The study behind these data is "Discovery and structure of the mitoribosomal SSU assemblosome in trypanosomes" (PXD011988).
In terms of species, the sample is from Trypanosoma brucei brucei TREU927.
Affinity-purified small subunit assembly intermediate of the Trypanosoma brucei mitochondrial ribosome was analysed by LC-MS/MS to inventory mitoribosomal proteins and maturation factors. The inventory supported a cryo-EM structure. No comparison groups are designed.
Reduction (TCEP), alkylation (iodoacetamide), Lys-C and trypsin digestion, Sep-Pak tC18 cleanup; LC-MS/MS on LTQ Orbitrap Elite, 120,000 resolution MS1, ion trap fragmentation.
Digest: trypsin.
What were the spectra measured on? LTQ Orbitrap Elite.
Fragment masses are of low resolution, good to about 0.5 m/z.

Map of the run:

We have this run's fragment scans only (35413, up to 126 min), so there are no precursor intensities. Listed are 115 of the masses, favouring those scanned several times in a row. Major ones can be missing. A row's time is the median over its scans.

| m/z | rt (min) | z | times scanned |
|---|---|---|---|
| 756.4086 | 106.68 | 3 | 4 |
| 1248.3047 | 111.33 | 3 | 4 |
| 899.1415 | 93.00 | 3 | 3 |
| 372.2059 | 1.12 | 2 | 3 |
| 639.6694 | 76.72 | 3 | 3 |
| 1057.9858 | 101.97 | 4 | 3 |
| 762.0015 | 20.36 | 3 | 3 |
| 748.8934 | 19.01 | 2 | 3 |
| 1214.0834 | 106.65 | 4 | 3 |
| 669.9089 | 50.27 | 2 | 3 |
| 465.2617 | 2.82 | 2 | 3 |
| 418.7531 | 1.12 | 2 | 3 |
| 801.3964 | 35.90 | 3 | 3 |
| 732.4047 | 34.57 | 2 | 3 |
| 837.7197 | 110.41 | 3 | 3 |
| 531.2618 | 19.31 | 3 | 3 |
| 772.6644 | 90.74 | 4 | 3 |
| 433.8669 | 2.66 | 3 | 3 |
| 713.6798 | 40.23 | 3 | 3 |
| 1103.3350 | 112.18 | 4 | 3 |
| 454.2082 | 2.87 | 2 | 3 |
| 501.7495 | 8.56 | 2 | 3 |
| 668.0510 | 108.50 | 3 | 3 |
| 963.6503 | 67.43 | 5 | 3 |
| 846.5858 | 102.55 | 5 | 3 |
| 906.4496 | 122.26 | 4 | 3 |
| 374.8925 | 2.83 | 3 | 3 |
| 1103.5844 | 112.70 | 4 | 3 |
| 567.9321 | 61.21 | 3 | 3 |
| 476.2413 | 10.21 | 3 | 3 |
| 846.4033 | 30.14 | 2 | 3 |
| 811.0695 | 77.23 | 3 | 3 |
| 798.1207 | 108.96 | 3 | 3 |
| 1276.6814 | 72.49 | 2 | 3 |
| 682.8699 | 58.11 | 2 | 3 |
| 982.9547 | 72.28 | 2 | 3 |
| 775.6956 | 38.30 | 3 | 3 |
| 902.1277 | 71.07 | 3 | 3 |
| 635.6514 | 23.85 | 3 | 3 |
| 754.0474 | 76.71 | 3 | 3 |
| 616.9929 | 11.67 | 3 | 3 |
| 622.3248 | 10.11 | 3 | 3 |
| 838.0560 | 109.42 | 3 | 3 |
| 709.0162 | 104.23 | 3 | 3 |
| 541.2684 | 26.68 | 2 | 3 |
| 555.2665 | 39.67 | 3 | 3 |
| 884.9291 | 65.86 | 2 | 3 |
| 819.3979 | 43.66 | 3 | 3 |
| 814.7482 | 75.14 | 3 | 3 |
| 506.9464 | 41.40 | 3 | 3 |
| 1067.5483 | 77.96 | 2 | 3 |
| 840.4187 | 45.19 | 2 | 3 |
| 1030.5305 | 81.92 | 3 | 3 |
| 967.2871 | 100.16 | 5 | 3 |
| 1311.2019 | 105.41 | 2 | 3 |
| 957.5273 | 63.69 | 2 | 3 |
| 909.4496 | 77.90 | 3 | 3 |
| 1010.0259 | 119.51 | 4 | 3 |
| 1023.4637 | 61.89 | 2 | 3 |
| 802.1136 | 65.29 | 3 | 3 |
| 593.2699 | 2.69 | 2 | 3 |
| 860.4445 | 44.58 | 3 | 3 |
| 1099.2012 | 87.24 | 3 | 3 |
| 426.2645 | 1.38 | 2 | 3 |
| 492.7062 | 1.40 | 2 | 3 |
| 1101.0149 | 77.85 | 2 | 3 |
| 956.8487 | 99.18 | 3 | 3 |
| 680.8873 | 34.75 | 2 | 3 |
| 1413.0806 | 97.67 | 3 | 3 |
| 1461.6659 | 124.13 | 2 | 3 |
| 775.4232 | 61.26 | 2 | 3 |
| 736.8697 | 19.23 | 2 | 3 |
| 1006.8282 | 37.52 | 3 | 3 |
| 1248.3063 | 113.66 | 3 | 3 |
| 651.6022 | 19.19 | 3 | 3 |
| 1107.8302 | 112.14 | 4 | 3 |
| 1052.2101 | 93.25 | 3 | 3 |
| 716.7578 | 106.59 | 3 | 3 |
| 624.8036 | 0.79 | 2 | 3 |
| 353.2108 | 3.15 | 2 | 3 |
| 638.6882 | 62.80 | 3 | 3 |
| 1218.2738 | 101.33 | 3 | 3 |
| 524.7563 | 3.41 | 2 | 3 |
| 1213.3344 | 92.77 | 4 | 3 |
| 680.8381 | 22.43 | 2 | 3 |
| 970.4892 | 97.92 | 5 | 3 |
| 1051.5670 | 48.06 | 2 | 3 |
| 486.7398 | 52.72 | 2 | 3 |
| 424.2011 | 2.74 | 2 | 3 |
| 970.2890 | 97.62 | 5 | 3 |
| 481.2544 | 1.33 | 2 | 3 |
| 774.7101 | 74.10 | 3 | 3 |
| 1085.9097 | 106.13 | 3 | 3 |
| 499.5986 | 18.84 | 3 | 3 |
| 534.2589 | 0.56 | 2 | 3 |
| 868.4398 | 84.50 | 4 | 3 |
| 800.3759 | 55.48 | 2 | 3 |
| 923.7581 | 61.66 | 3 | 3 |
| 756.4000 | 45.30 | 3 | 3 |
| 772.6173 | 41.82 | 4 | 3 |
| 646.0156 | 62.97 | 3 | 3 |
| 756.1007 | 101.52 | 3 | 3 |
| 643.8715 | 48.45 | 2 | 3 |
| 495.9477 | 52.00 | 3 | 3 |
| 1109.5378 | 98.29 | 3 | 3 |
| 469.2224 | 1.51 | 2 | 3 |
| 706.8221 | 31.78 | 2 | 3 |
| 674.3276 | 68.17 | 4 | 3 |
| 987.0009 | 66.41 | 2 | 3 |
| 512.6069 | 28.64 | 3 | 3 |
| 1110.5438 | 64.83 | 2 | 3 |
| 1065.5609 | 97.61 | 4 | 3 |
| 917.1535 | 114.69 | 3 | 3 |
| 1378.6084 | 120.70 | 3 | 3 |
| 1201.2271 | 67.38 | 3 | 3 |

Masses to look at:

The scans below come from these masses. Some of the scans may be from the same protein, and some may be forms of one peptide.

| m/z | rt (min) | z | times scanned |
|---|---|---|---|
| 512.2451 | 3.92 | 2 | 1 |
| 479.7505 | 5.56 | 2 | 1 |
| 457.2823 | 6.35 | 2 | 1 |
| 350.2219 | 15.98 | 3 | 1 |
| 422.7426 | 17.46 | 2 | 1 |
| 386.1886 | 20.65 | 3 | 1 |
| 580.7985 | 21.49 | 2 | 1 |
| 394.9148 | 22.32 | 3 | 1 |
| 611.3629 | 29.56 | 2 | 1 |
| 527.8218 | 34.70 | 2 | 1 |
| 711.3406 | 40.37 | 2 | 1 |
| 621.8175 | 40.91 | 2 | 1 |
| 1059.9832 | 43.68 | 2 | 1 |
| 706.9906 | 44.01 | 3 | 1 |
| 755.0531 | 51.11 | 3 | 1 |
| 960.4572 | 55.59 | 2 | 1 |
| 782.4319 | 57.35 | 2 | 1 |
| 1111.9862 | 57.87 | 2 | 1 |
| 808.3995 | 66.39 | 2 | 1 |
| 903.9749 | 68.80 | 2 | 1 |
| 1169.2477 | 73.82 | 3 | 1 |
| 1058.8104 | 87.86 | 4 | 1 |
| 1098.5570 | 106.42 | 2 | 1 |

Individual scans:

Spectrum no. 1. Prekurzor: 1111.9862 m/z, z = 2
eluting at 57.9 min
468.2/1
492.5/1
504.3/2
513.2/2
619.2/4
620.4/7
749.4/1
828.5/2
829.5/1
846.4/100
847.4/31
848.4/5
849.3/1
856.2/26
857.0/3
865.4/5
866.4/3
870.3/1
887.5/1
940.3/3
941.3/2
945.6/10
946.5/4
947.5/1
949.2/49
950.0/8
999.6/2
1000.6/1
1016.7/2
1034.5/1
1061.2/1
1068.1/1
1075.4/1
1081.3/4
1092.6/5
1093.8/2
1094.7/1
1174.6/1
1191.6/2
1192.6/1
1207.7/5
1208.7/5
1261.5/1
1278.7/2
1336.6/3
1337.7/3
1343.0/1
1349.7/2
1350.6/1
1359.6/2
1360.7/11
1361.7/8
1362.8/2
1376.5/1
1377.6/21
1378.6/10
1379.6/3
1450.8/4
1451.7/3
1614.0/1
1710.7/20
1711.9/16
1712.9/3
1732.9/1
Matched peaks:
y6+: 620.4
y8+ +PE: 846.4
y9+ +V: 945.6
y10+ +F: 1092.6
y11+ +D: 1207.7
y12+ +E: 1336.6
y13+ +N: 1450.8
y15+ +PY: 1710.7
y15++: 856.2
y16++ +W: 949.2
b3+ +YYW: 513.2
b9+: 1278.7
b10+ +V: 1377.6
y8-H2O+: 828.5
b7-NH3+: 999.6
b10-NH3+: 1360.7
y8+ M+1: 847.4
y9+ M+1: 946.5
b7-NH3+ M+1: 1000.6
y10+ M+1: 1093.8
y12+ M+1: 1337.7
b10-NH3+ M+1: 1361.7
b10+ M+1: 1378.6
y13+ M+1: 1451.7
y15+ M+1: 1711.9
What it could be:
1) YYWPYNEDFVPEGAETSR	very high, 99%
Protein: Uncharacterized protein (Tb11.02.3230, Q385L5)

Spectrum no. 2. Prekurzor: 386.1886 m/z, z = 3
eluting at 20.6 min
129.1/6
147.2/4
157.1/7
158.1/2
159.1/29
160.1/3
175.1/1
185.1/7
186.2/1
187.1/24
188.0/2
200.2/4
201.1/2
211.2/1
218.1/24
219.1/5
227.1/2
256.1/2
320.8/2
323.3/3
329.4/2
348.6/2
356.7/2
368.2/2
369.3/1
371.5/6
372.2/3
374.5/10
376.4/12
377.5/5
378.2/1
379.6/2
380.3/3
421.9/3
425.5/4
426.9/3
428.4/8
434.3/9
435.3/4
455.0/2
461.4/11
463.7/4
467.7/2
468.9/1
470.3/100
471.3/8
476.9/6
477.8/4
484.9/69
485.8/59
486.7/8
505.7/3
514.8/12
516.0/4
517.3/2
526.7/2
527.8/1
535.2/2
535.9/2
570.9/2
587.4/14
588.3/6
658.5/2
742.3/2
Matched peaks: none made
What it could be: unidentified

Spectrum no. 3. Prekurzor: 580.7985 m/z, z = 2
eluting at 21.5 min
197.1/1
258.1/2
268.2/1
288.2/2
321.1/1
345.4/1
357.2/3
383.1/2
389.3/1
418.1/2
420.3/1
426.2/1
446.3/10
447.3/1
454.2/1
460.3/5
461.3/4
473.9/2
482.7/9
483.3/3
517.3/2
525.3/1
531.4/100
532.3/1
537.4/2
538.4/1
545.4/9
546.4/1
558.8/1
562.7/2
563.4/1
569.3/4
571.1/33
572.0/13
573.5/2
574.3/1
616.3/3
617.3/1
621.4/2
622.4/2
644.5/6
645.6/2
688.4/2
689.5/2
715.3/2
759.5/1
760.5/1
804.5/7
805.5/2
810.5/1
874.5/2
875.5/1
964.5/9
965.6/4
Matched peaks:
y4+: 446.3
y5+ +V: 545.4
y6+ +V: 644.5
y7+ +C[+57.0215]: 804.5
y8+ +C[+57.0215]: 964.5
y8++: 482.7
y9++ +P: 531.4
b3+ +VPC[+57.0215]: 357.2
b4+ +C[+57.0215]: 517.3
b5+ +V: 616.3
b6+ +V: 715.3
y8-H2O++: 473.9
y4+ M+1: 447.3
y5+ M+1: 546.4
b5+ M+1: 617.3
y6+ M+1: 645.6
y7+ M+1: 805.5
y8+ M+1: 965.6
What it could be:
1) VPC[+57.0215]C[+57.0215]VVGTLR	very high, 99%
Protein: Uncharacterized protein (Tb11.02.3230, Q385L5)

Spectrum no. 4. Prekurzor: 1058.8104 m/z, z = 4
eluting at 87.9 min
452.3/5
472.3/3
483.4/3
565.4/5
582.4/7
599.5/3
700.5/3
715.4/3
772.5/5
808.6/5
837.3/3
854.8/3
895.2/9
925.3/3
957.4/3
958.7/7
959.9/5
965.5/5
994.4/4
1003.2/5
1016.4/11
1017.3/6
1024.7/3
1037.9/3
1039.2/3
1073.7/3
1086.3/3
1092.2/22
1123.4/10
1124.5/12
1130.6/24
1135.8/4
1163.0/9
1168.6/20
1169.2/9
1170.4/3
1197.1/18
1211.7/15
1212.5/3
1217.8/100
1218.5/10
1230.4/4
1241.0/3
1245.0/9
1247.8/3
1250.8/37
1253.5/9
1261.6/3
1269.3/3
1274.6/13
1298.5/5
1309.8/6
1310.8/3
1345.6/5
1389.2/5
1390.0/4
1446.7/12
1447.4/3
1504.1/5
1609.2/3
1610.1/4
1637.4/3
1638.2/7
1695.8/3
Matched peaks:
y4+: 472.3
y7+ +ATK: 772.5
y13++: 700.5
y16++ +YPE: 895.2
y18++ +LE: 1016.4
y20++ +TL: 1123.4
y22++ +LF: 1253.5
y23++ +L: 1309.8
y26++ +DSA: 1446.7
y27++ +D: 1504.1
y29++ +PL: 1609.2
y31+++ +DG: 1130.6
y33+++ +FN: 1217.8
b5+: 483.4
y31-H2O+++: 1124.5
b6-NH3+: 565.4
y30+++ or b21-H2O++: 1092.2
y32+++ or y11-H2O+: 1168.6
What it could be:
1) ILNAAVFNDGPLDDSALLFTLLEYPERGEVSVATKPVEK via the M+1 peak	high, 90%
2) ILNAAVFN[+0.9840]DGPLDDSALLFTLLEYPERGEVSVATKPVEK	very low, 10%
Protein: Succinate dehydrogenase subunit (Tb08.26E13.310, Q57X18)

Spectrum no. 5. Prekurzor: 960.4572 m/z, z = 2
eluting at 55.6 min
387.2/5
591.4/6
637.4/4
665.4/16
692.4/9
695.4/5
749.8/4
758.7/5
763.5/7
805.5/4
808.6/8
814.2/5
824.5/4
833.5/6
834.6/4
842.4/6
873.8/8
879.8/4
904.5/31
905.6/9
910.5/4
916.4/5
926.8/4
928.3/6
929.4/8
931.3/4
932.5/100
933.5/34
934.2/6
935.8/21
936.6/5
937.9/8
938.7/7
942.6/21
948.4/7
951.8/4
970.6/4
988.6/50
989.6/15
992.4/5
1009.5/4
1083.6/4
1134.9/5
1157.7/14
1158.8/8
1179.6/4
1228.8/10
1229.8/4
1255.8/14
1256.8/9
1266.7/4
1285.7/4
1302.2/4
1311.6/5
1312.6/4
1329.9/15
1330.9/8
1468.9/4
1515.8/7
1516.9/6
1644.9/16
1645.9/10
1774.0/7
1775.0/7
Matched peaks:
y4+: 591.4
y5+ +T: 692.4
y6+ +A: 763.5
y8+ +PQ: 988.6
y11+ +PAV: 1255.8
y13+ +GR: 1468.9
y14++ +F: 808.6
b5+: 665.4
b7+ +PA: 833.5
b8+ +V: 932.5
b10+ +PQ: 1157.7
b11+ +A: 1228.8
b12+ +T: 1329.9
b13+ +W: 1515.8
b14+ +E: 1644.9
b15+ +E: 1774.0
y3-H2O+: 387.2
y8-H2O+: 970.6
a5+: 637.4
a7+: 805.5
a8+: 904.5
b7+ M+1: 834.6
b8+ M+1: 933.5
y8+ M+1: 989.6
b11+ M+1: 1229.8
y11+ M+1: 1256.8
b12+ M+1: 1330.9
b13+ M+1: 1516.9
b14+ M+1: 1645.9
b15+ M+1: 1775.0
What it could be:
1) [+42.0106]-MMFGRPAVPQATWEEK	very high, 99%
Protein: Archaic translocase of outer membrane 11 kDa subunit (Tb10.26.1020, Q389N6)

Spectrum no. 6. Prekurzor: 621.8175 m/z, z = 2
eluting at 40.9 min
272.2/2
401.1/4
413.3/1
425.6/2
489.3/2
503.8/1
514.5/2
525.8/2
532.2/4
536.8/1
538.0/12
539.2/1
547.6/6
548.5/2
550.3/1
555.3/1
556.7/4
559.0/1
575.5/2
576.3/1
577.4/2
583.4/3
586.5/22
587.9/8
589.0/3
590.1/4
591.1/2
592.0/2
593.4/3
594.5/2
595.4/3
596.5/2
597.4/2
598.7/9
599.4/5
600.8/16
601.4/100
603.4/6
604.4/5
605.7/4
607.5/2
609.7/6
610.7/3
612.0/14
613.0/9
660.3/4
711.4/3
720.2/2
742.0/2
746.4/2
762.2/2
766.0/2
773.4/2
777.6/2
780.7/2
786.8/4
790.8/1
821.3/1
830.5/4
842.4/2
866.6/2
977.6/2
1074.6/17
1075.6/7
Matched peaks:
y3+ +PER: 401.1
y4+ +M: 532.2
y5+ +Q: 660.3
y6+ +L: 773.4
y7+ +G: 830.5
y9+ +PF: 1074.6
y9++: 538.0
y10++ +P: 586.5
b6+: 583.4
b7+ +Q: 711.4
b8+ +M: 842.4
y9+ M+1: 1075.6
What it could be:
1) APPFGLQMPER	very high, 99%
Protein: Archaic translocase of outer membrane 11 kDa subunit (Tb10.26.1020, Q389N6)

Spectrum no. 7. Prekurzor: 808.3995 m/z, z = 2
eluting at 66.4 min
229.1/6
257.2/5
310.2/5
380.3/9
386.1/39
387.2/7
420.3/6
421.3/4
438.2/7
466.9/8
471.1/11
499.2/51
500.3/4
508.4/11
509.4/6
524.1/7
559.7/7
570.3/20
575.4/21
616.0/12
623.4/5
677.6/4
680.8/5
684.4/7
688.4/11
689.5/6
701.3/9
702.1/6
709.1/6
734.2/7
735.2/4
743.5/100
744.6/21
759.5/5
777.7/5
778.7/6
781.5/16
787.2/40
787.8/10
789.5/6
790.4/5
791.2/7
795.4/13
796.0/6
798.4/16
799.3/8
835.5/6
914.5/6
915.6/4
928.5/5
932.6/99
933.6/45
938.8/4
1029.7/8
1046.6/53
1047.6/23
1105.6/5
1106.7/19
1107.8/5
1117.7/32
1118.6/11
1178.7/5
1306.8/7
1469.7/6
Matched peaks: none made
What it could be: no peptide assigned

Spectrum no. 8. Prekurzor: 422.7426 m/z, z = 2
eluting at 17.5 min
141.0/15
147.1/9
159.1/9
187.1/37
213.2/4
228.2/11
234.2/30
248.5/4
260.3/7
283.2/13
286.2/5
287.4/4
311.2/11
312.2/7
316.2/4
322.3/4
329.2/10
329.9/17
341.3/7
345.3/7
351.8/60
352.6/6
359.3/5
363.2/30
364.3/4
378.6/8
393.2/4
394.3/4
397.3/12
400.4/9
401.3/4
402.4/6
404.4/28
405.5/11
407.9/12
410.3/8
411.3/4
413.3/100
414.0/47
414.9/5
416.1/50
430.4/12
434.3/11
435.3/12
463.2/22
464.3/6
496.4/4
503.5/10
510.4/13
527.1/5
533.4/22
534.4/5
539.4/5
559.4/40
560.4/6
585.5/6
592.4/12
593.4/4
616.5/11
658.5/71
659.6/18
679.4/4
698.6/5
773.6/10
Matched peaks:
y1+ +K: 147.1
y2+ +L: 260.3
y3+ +V: 359.3
y4+ +A: 430.4
y5+ +E: 559.4
y6+ +V: 658.5
y6++: 329.9
y7+ +D: 773.6
b2+ +AD: 187.1
b3+ +V: 286.2
b6+ +EAV: 585.5
b7+ +L: 698.6
y3-H2O+: 341.3
b4-H2O+: 397.3
a2+: 159.1
p-H2O++: 414.0
y5+ M+1: 560.4
y6+ M+1: 659.6
What it could be:
1) ADVEAVLK	very high, 99%
Protein: Large ribosomal subunit protein P2 (P51408)

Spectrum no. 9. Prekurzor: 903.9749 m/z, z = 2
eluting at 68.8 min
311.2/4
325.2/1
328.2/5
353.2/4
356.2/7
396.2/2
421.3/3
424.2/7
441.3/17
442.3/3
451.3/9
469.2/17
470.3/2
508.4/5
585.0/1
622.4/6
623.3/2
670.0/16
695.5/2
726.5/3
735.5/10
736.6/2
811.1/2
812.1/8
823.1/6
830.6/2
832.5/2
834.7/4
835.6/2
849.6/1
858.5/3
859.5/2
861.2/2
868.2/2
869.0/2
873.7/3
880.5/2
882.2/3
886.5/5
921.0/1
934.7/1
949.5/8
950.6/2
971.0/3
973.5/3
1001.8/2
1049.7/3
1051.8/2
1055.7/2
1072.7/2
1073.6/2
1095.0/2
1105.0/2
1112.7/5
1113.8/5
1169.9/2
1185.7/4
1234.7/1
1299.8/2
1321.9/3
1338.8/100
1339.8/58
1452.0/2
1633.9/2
Matched peaks:
y3+ +FVR: 421.3
y4+ +S: 508.4
y5+ +N: 622.4
y6+ +L: 735.5
y7+ +V: 834.7
y8+ +D: 949.5
y9+ +Y: 1112.7
y11+ +PE: 1338.8
y11++: 670.0
y12++ +L: 726.5
y15++ +GGG: 812.1
b5+: 356.2
b6+ +L: 469.2
b9+ +PEY: 858.5
b10+ +D: 973.5
b11+ +V: 1072.7
b12+ +L: 1185.7
b6-H2O+: 451.3
a5+: 328.2
a6+: 441.3
b6+ M+1: 470.3
y5+ M+1: 623.3
y6+ M+1: 736.6
y7+ M+1: 835.6
y8+ M+1: 950.6
y11+ M+1: 1339.8
What it could be:
1) ALGGGLPEYDVLNSFVR	very high, 99%
Protein: Uncharacterized protein (Tb09.160.5120, Q38EN9)

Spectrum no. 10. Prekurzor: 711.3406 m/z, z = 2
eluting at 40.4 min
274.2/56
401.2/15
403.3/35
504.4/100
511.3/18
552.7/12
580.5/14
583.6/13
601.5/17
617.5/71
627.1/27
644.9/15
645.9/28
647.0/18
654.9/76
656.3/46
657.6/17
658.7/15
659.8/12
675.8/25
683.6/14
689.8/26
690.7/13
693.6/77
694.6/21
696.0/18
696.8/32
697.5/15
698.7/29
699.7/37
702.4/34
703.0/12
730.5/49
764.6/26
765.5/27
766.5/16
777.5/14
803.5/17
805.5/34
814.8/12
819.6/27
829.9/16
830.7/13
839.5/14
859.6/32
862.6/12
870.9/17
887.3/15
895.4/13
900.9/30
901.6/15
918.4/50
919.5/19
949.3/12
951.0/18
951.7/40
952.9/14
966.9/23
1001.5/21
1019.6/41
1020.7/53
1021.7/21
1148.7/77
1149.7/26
Matched peaks:
y4+: 504.4
y5+ +L: 617.5
y6+ +L: 730.5
y7+ +E: 859.6
y8+ +C[+57.0215]: 1019.6
y9+ +E: 1148.7
y10++ +C[+57.0215]: 654.9
b6+: 805.5
b7+ +L: 918.4
a6+: 777.5
b2+ or y2+: 274.2
y3+ or b3+: 403.3
p-H2O++: 702.4
b7+ M+1: 919.5
y9+ M+1: 1149.7
What it could be:
1) LC[+57.0215]EC[+57.0215]ELLTEVR	very high, 99%
Protein: Uncharacterized protein (Tb09.160.5120, Q38EN9)

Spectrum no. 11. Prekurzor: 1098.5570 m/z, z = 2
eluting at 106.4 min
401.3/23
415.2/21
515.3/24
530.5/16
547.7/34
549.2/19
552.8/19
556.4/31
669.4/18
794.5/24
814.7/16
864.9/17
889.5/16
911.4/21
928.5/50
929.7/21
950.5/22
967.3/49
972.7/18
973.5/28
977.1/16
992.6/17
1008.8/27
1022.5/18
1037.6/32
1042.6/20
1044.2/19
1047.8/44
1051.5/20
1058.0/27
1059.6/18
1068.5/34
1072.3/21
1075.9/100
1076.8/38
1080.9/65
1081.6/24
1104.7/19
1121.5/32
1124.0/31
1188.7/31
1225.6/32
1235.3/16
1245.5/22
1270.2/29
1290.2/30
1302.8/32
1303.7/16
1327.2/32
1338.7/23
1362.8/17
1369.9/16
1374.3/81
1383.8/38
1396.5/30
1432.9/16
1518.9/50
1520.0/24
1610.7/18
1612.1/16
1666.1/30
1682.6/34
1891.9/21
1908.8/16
Matched peaks:
y3+ +ILR: 401.3
y4+ +N: 515.3
y7+ +DIA: 814.7
y8+ +N: 928.5
y9+ +F: 1075.9
y10+ +I: 1188.7
y11+ +N: 1302.8
y13+ +DT: 1518.9
y14+ +F: 1666.1
b11+: 1121.5
b15+: 1610.7
b18+ +ANI: 1908.8
b11-NH3+: 1104.7
b18-NH3+: 1891.9
y9+ M+1: 1076.8
y11+ M+1: 1303.7
y13+ M+1: 1520.0
What it could be:
1) DIGASSFDTNIFNDIANILR	high, 90%
Protein: Succinate dehydrogenase subunit (Tb08.26E13.310, Q57X18)

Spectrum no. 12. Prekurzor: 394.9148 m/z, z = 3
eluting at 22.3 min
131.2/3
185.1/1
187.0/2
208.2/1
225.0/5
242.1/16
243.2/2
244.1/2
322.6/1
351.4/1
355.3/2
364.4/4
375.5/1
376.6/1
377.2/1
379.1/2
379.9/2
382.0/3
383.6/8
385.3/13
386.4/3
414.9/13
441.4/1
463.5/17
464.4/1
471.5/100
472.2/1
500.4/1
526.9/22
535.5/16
Matched peaks:
y7++: 414.9
y8++ +I: 471.5
y9++ +Q: 535.5
b2+ +LQ: 242.1
b2-NH3+: 225.0
What it could be:
1) LQIALNNLRK	high, 95%
Protein: Uncharacterized protein (Tb11.02.3230, Q385L5)

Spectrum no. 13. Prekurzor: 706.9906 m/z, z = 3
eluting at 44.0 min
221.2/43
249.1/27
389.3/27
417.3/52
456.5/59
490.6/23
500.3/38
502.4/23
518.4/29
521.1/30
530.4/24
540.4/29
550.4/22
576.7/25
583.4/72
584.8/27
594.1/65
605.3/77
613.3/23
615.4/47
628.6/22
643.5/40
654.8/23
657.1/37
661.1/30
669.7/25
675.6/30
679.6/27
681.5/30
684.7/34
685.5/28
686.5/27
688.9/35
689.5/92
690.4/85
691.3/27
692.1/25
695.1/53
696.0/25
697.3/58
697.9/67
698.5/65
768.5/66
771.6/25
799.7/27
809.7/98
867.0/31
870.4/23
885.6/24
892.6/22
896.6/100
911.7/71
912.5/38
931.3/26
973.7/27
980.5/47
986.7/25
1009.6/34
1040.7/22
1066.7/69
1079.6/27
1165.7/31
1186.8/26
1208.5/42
Matched peaks:
y3+ +VDR: 389.3
y4+ +L: 502.4
y5+ +L: 615.4
y8+ +PAQ: 911.7
y8++: 456.5
y9+ +E: 1040.7
b10+: 980.5
b11+ +V: 1079.6
b11++: 540.4
b12+ +E: 1208.5
b14++ +PA: 688.9
b16++ +QL: 809.7
b5+ or y9++: 521.1
y8+ M+1: 912.5
What it could be:
1) SSADC[+57.0215]EDGSAVEPAQLLVDR	high, 90%
Protein: Uncharacterized protein (Tb11.02.3230, Q385L5)

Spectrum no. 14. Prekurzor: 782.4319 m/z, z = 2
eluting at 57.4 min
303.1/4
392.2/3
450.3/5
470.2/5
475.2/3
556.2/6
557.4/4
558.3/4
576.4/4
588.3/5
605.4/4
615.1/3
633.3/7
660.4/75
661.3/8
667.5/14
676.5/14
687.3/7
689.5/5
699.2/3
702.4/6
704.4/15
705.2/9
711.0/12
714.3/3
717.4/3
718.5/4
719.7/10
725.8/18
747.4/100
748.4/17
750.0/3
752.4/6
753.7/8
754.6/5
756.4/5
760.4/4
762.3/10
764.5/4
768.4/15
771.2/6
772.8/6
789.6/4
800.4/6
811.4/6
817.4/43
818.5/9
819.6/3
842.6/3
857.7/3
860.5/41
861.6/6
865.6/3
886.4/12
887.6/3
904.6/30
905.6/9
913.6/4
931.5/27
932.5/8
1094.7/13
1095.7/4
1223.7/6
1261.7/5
Matched peaks:
y3+ +GAR: 303.1
y4+ +F: 450.3
y6+ +PL: 660.4
y7+ +S: 747.4
y8+ +L: 860.5
y9+ +A: 931.5
y10+ +Y: 1094.7
y11+ +E: 1223.7
b4+: 470.2
b5+ +Y: 633.3
b6+ +A: 704.4
b7+ +L: 817.4
b8+ +S: 904.6
b11+ +PLF: 1261.7
y8-H2O+: 842.6
y9-H2O+: 913.6
y12-H2O++: 667.5
b6-NH3+: 687.3
b7-NH3+: 800.4
b8-H2O+: 886.4
a5+: 605.4
y12++ or a6+: 676.5
y6+ M+1: 661.3
y7+ M+1: 748.4
b7+ M+1: 818.5
y8+ M+1: 861.6
b8+ M+1: 905.6
y9+ M+1: 932.5
y10+ M+1: 1095.7
What it could be:
1) VLQEYALSPLFGAR	very high, 99%
Protein: Uncharacterized protein (Tb11.02.3230, Q385L5)

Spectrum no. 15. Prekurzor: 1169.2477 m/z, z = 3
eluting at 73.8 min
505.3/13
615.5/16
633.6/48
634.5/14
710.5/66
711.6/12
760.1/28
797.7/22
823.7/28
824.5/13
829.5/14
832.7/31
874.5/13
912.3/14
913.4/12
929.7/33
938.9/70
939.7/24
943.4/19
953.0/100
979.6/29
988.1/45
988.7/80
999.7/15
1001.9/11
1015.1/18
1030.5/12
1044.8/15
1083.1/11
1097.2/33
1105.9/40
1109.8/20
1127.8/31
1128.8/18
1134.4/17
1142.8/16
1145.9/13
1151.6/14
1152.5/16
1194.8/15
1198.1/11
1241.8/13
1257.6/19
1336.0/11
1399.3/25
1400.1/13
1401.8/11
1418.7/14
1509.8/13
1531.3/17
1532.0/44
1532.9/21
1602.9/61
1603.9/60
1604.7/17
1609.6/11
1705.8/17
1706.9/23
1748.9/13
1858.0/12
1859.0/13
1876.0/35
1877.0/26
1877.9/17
Matched peaks: none made
What it could be: unidentified

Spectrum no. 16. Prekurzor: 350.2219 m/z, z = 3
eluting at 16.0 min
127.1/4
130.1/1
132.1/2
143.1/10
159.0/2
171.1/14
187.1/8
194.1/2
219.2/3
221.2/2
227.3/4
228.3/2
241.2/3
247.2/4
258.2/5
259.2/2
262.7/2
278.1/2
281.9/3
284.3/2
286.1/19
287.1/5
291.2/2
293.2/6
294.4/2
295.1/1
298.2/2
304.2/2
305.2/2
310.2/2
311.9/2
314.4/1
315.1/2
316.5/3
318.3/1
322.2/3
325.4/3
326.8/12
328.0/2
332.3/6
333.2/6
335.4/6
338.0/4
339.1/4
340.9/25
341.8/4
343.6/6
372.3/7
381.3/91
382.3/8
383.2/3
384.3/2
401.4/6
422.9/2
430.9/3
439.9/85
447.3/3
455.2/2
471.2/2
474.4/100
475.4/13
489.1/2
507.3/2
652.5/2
Matched peaks:
y8++: 439.9
b2+ +AV: 171.1
y6++ or y9+++: 326.8
What it could be:
1) AVLLPTAVHK	high, 85%
Protein: Uncharacterized protein (Tb09.160.5120, Q38EN9)

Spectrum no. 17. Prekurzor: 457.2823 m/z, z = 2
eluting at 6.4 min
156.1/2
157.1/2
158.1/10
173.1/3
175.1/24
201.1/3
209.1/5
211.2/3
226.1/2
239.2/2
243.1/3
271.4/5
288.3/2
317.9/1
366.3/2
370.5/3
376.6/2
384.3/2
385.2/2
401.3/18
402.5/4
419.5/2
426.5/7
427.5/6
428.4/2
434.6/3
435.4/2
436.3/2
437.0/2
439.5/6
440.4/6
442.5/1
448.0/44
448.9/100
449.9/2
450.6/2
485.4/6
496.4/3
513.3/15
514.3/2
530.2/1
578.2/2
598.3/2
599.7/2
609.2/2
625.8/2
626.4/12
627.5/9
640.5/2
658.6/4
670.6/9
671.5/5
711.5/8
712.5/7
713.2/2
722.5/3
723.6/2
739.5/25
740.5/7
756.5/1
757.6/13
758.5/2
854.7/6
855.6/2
Matched peaks:
y1+ +R: 175.1
y2+ +L: 288.3
y3+ +L: 401.3
y5+ +QE: 658.6
y6+ +V: 757.6
b4+: 513.3
b5+ +L: 626.4
b6+ +L: 739.5
y1-NH3+: 158.1
b2-NH3+: 239.2
b6-NH3+: 722.5
a4+: 485.4
a6+: 711.5
p-H2O++: 448.0
y3+ M+1: 402.5
b4+ M+1: 514.3
y6+ M+1: 758.5
What it could be:
1) RVQELLR	very high, 99%
Protein: Ribosomal protein L36, putative (Tb09.244.2725, Q38CY6)

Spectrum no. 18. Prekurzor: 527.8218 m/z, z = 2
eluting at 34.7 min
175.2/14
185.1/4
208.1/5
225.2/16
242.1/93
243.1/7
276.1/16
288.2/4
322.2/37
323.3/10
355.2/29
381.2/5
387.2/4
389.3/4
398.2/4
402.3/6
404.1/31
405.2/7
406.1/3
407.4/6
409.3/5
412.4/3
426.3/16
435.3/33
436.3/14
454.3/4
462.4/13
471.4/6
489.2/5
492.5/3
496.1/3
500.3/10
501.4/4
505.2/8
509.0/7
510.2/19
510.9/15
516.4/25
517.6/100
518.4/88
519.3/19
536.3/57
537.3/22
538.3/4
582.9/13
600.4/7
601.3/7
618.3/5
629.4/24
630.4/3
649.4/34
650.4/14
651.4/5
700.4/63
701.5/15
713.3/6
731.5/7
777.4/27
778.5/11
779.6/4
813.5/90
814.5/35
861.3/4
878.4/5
Relative to scan 12, this peptide measures about 128.09 Da lighter. Recurring here: that scan's b2+. Shifted by that mass, divided by the ion's charge: that scan's y8++ to 407.4 (y7++ here), y9++ to 471.4 (y8++ here).
Matched peaks:
y1+ +R: 175.2
y2+ +L: 288.2
y3+ +N: 402.3
y4+ +N: 516.4
y5+ +L: 629.4
y6+ +A: 700.4
y7+ +I: 813.5
y7++: 407.4
y8++ +Q: 471.4
b2+ +LQ: 242.1
b3+ +I: 355.2
b4+ +A: 426.3
b2-NH3+: 225.2
b4-NH3+: 409.3
y5+ M+1: 630.4
y6+ M+1: 701.5
y7+ M+1: 814.5
What it could be:
1) LQIALNNLR	very high, 99%
Protein: Uncharacterized protein (Tb11.02.3230, Q385L5)

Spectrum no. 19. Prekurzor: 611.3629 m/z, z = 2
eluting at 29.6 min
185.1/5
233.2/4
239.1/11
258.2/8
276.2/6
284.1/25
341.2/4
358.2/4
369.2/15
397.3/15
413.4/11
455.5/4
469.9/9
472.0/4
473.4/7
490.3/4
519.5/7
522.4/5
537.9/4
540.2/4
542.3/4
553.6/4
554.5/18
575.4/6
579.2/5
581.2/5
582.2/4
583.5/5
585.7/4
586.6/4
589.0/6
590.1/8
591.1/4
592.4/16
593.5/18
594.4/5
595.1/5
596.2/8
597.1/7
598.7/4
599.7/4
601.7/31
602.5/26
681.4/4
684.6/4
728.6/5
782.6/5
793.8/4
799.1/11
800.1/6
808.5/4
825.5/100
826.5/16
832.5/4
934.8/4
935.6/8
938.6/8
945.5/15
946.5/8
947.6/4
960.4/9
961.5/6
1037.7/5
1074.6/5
Matched peaks:
y3+ +PPK: 341.2
y4+ +N: 455.5
y5+ +S: 542.3
y8+ +PSV: 825.5
y8++: 413.4
y9+ +L: 938.6
y9++: 469.9
y10+ +V: 1037.7
b2+ +LA: 185.1
b3+ +V: 284.1
b4+ +L: 397.3
y8-NH3+: 808.5
a4+: 369.2
y8+ M+1: 826.5
What it could be:
1) LAVLPSVSNPPK	very high, 99%
Protein: Uncharacterized protein (Tb09.160.5120, Q38EN9)

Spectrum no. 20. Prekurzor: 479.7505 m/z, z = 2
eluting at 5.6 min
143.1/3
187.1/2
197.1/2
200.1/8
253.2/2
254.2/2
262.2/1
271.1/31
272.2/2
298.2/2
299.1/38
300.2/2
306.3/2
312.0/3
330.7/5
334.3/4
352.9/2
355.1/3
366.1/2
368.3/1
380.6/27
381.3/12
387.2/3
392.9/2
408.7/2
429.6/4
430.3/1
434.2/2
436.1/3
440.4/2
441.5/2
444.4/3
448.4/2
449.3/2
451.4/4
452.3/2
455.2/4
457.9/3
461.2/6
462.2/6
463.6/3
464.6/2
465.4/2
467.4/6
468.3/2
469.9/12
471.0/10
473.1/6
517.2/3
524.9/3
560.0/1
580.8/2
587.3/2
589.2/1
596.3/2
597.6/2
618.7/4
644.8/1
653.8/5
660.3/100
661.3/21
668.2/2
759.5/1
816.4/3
Matched peaks:
y6+: 660.3
y7++ +V: 380.6
y8+ +G: 816.4
b2+ +AA: 143.1
b3+ +G: 200.1
b4+ +V: 299.1
a4+: 271.1
y6+ M+1: 661.3
What it could be:
1) AAGVPVDSSR	very high, 99%
Protein: Large ribosomal subunit protein P2 (P51408)

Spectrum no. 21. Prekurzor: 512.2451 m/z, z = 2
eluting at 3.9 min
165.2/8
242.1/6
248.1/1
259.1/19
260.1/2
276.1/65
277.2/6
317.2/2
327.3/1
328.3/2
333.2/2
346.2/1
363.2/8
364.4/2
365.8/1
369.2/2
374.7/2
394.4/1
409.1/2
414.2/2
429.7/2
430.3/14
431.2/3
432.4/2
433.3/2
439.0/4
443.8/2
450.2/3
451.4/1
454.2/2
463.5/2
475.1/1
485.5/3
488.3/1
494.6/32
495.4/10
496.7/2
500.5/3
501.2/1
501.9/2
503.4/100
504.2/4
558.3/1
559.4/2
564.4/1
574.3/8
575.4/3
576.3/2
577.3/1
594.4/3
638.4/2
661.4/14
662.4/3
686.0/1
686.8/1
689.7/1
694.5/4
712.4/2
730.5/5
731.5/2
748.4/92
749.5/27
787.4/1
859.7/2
Matched peaks:
y4+: 430.3
y6+ +GS: 574.3
y7+ +S: 661.4
y8+ +S: 748.4
y8++: 374.7
b3+ +FQS: 363.2
b4+ +S: 450.2
b6+ +GS: 594.4
y2+ or b2+: 276.1
p-H2O++: 503.4
b3+ M+1: 364.4
y4+ M+1: 431.2
y6+ M+1: 575.4
y7+ M+1: 662.4
y8+ M+1: 749.5
What it could be:
1) FQSSGSPGTR	very high, 99%
Protein: Uncharacterized protein (Tb11.02.3230, Q385L5)

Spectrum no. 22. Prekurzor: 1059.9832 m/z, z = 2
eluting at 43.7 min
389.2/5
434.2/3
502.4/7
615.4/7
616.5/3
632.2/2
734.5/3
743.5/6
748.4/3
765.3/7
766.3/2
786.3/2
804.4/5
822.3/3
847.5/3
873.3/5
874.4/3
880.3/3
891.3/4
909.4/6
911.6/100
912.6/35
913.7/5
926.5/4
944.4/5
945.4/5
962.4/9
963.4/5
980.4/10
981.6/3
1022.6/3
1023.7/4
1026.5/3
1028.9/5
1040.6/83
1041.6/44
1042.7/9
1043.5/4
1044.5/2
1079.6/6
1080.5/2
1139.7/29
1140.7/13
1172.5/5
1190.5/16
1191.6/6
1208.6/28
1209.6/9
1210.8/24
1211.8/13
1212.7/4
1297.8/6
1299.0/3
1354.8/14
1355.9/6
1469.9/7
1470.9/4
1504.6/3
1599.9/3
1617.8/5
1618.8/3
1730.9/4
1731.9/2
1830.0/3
The same neutral mass as scan 13, at another charge and at about the same time. Recurring here: that scan's b10+, b11+, b12+, y3+, y4+, y5+, y8+ and y9+.
Matched peaks:
y3+ +VDR: 389.2
y4+ +L: 502.4
y5+ +L: 615.4
y6+ +Q: 743.5
y8+ +PA: 911.6
y9+ +E: 1040.6
y10+ +V: 1139.7
y11+ +A: 1210.8
y12+ +S: 1297.8
y13+ +G: 1354.8
y14+ +D: 1469.9
b7+: 765.3
b8+ +G: 822.3
b9+ +S: 909.4
b10+ +A: 980.4
b11+ +V: 1079.6
b12+ +E: 1208.6
b15+ +PAQ: 1504.6
b16+ +L: 1617.8
b17+ +L: 1730.9
b18+ +V: 1830.0
y9-H2O+: 1022.6
y9-NH3+: 1023.7
b8-H2O+: 804.4
b9-H2O+: 891.3
b10-H2O+: 962.4
b12-H2O+: 1190.5
b16-H2O+: 1599.9
y5+ M+1: 616.5
b7+ M+1: 766.3
y8+ M+1: 912.6
b10+ M+1: 981.6
y9+ M+1: 1041.6
b11+ M+1: 1080.5
y10+ M+1: 1140.7
b12-H2O+ M+1: 1191.6
b12+ M+1: 1209.6
y11+ M+1: 1211.8
y12+ M+1: 1299.0
y13+ M+1: 1355.9
y14+ M+1: 1470.9
b16+ M+1: 1618.8
b17+ M+1: 1731.9
What it could be:
1) SSADC[+57.0215]EDGSAVEPAQLLVDR	very high, 99%
Protein: Uncharacterized protein (Tb11.02.3230, Q385L5)

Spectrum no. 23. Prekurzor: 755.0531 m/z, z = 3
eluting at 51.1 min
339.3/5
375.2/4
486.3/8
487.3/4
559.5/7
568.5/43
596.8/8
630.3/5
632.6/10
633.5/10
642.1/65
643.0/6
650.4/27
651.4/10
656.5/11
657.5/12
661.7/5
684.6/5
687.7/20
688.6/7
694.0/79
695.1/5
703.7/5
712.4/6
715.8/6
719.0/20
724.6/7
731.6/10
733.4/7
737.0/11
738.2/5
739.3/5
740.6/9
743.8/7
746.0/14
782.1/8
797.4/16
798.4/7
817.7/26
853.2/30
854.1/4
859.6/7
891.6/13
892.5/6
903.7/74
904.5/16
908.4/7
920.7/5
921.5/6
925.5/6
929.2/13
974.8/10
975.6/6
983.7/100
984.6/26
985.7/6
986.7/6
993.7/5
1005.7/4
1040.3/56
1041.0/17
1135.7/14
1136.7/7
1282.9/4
Matched peaks:
y8+: 891.6
y11++ +LMK: 632.6
y13++ +AL: 724.6
y14++ +D: 782.1
y15++ +A: 817.7
y16++ +A: 853.2
y17++ +T: 903.7
y18++ +C[+57.0215]: 983.7
y19++ +L: 1040.3
y19+++: 694.0
y20+++ +L: 731.6
b6+: 630.3
b17++: 908.4
y8+ M+1: 892.5
What it could be:
1) ALLC[+57.0215]TAADALLMKPSVC[+57.0215]ATEK	very high, 99%
Protein: Uncharacterized protein (Tb09.160.5120, Q38EN9)

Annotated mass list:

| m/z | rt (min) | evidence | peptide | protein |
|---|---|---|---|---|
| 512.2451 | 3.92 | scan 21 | FQSSGSPGTR | Uncharacterized protein (Q385L5) |
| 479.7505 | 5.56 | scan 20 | AAGVPVDSSR | Large ribosomal subunit protein P2 (P51408) |
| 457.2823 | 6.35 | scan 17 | RVQELLR | Ribosomal protein L36, putative (Q38CY6) |
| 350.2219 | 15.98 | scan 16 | AVLLPTAVHK | Uncharacterized protein (Q38EN9) |
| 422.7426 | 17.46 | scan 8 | ADVEAVLK | Large ribosomal subunit protein P2 (P51408) |
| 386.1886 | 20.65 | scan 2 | unknown | - |
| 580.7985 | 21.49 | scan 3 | VPC[+57.0215]C[+57.0215]VVGTLR | Uncharacterized protein (Q385L5) |
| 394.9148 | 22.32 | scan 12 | LQIALNNLRK | Uncharacterized protein (Q385L5) |
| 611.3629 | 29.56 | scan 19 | LAVLPSVSNPPK | Uncharacterized protein (Q38EN9) |
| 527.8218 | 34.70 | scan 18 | LQIALNNLR | Uncharacterized protein (Q385L5) |
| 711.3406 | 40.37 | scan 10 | LC[+57.0215]EC[+57.0215]ELLTEVR | Uncharacterized protein (Q38EN9) |
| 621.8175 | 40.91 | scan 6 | APPFGLQMPER | Archaic translocase of outer membrane 11 kDa subunit (Q389N6) |
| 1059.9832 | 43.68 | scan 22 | SSADC[+57.0215]EDGSAVEPAQLLVDR | Uncharacterized protein (Q385L5) |
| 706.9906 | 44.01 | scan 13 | SSADC[+57.0215]EDGSAVEPAQLLVDR | Uncharacterized protein (Q385L5) |
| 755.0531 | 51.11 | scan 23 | ALLC[+57.0215]TAADALLMKPSVC[+57.0215]ATEK | Uncharacterized protein (Q38EN9) |
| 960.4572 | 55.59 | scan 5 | [+42.0106]-MMFGRPAVPQATWEEK | Archaic translocase of outer membrane 11 kDa subunit (Q389N6) |
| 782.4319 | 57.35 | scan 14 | VLQEYALSPLFGAR | Uncharacterized protein (Q385L5) |
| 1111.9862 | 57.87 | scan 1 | YYWPYNEDFVPEGAETSR | Uncharacterized protein (Q385L5) |
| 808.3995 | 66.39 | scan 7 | unknown | - |
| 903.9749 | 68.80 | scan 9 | ALGGGLPEYDVLNSFVR | Uncharacterized protein (Q38EN9) |
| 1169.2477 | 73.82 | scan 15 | unknown | - |
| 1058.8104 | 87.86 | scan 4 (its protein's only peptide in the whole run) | ILNAAVFNDGPLDDSALLFTLLEYPERGEVSVATKPVEK via the M+1 peak | Tb08.26E13.310 (rests on one peptide) |
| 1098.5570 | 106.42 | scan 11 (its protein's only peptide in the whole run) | DIGASSFDTNIFNDIANILR | Tb08.26E13.310 (rests on one peptide) |

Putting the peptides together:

- Scans 1, 3, 12, 13, 14, 18, 21 and 22: 7 peptides of Uncharacterized protein (Tb11.02.3230, Q385L5). These scans cover residues 35-62, 65-88, 185-194 and 200-219 of its 262 residues.
- Scans 4 and 11: 2 peptides of Succinate dehydrogenase subunit (Tb08.26E13.310, Q57X18). These scans cover residues 205-224 and 258-296 of its 333 residues.
- Scans 5 and 6: 2 peptides of Archaic translocase of outer membrane 11 kDa subunit (Tb10.26.1020, Q389N6). These scans cover residues 1-16 and 78-88 of its 100 residues.
- Scans 8 and 20: 2 peptides of Large ribosomal subunit protein P2 (P51408). These scans cover residues 20-37 of its 107 residues.
- Scans 9, 10, 16, 19 and 23: 5 peptides of Uncharacterized protein (Tb09.160.5120, Q38EN9). These scans cover residues 75-95, 296-305, 377-393, 1251-1261 and 1508-1519 of its 1651 residues.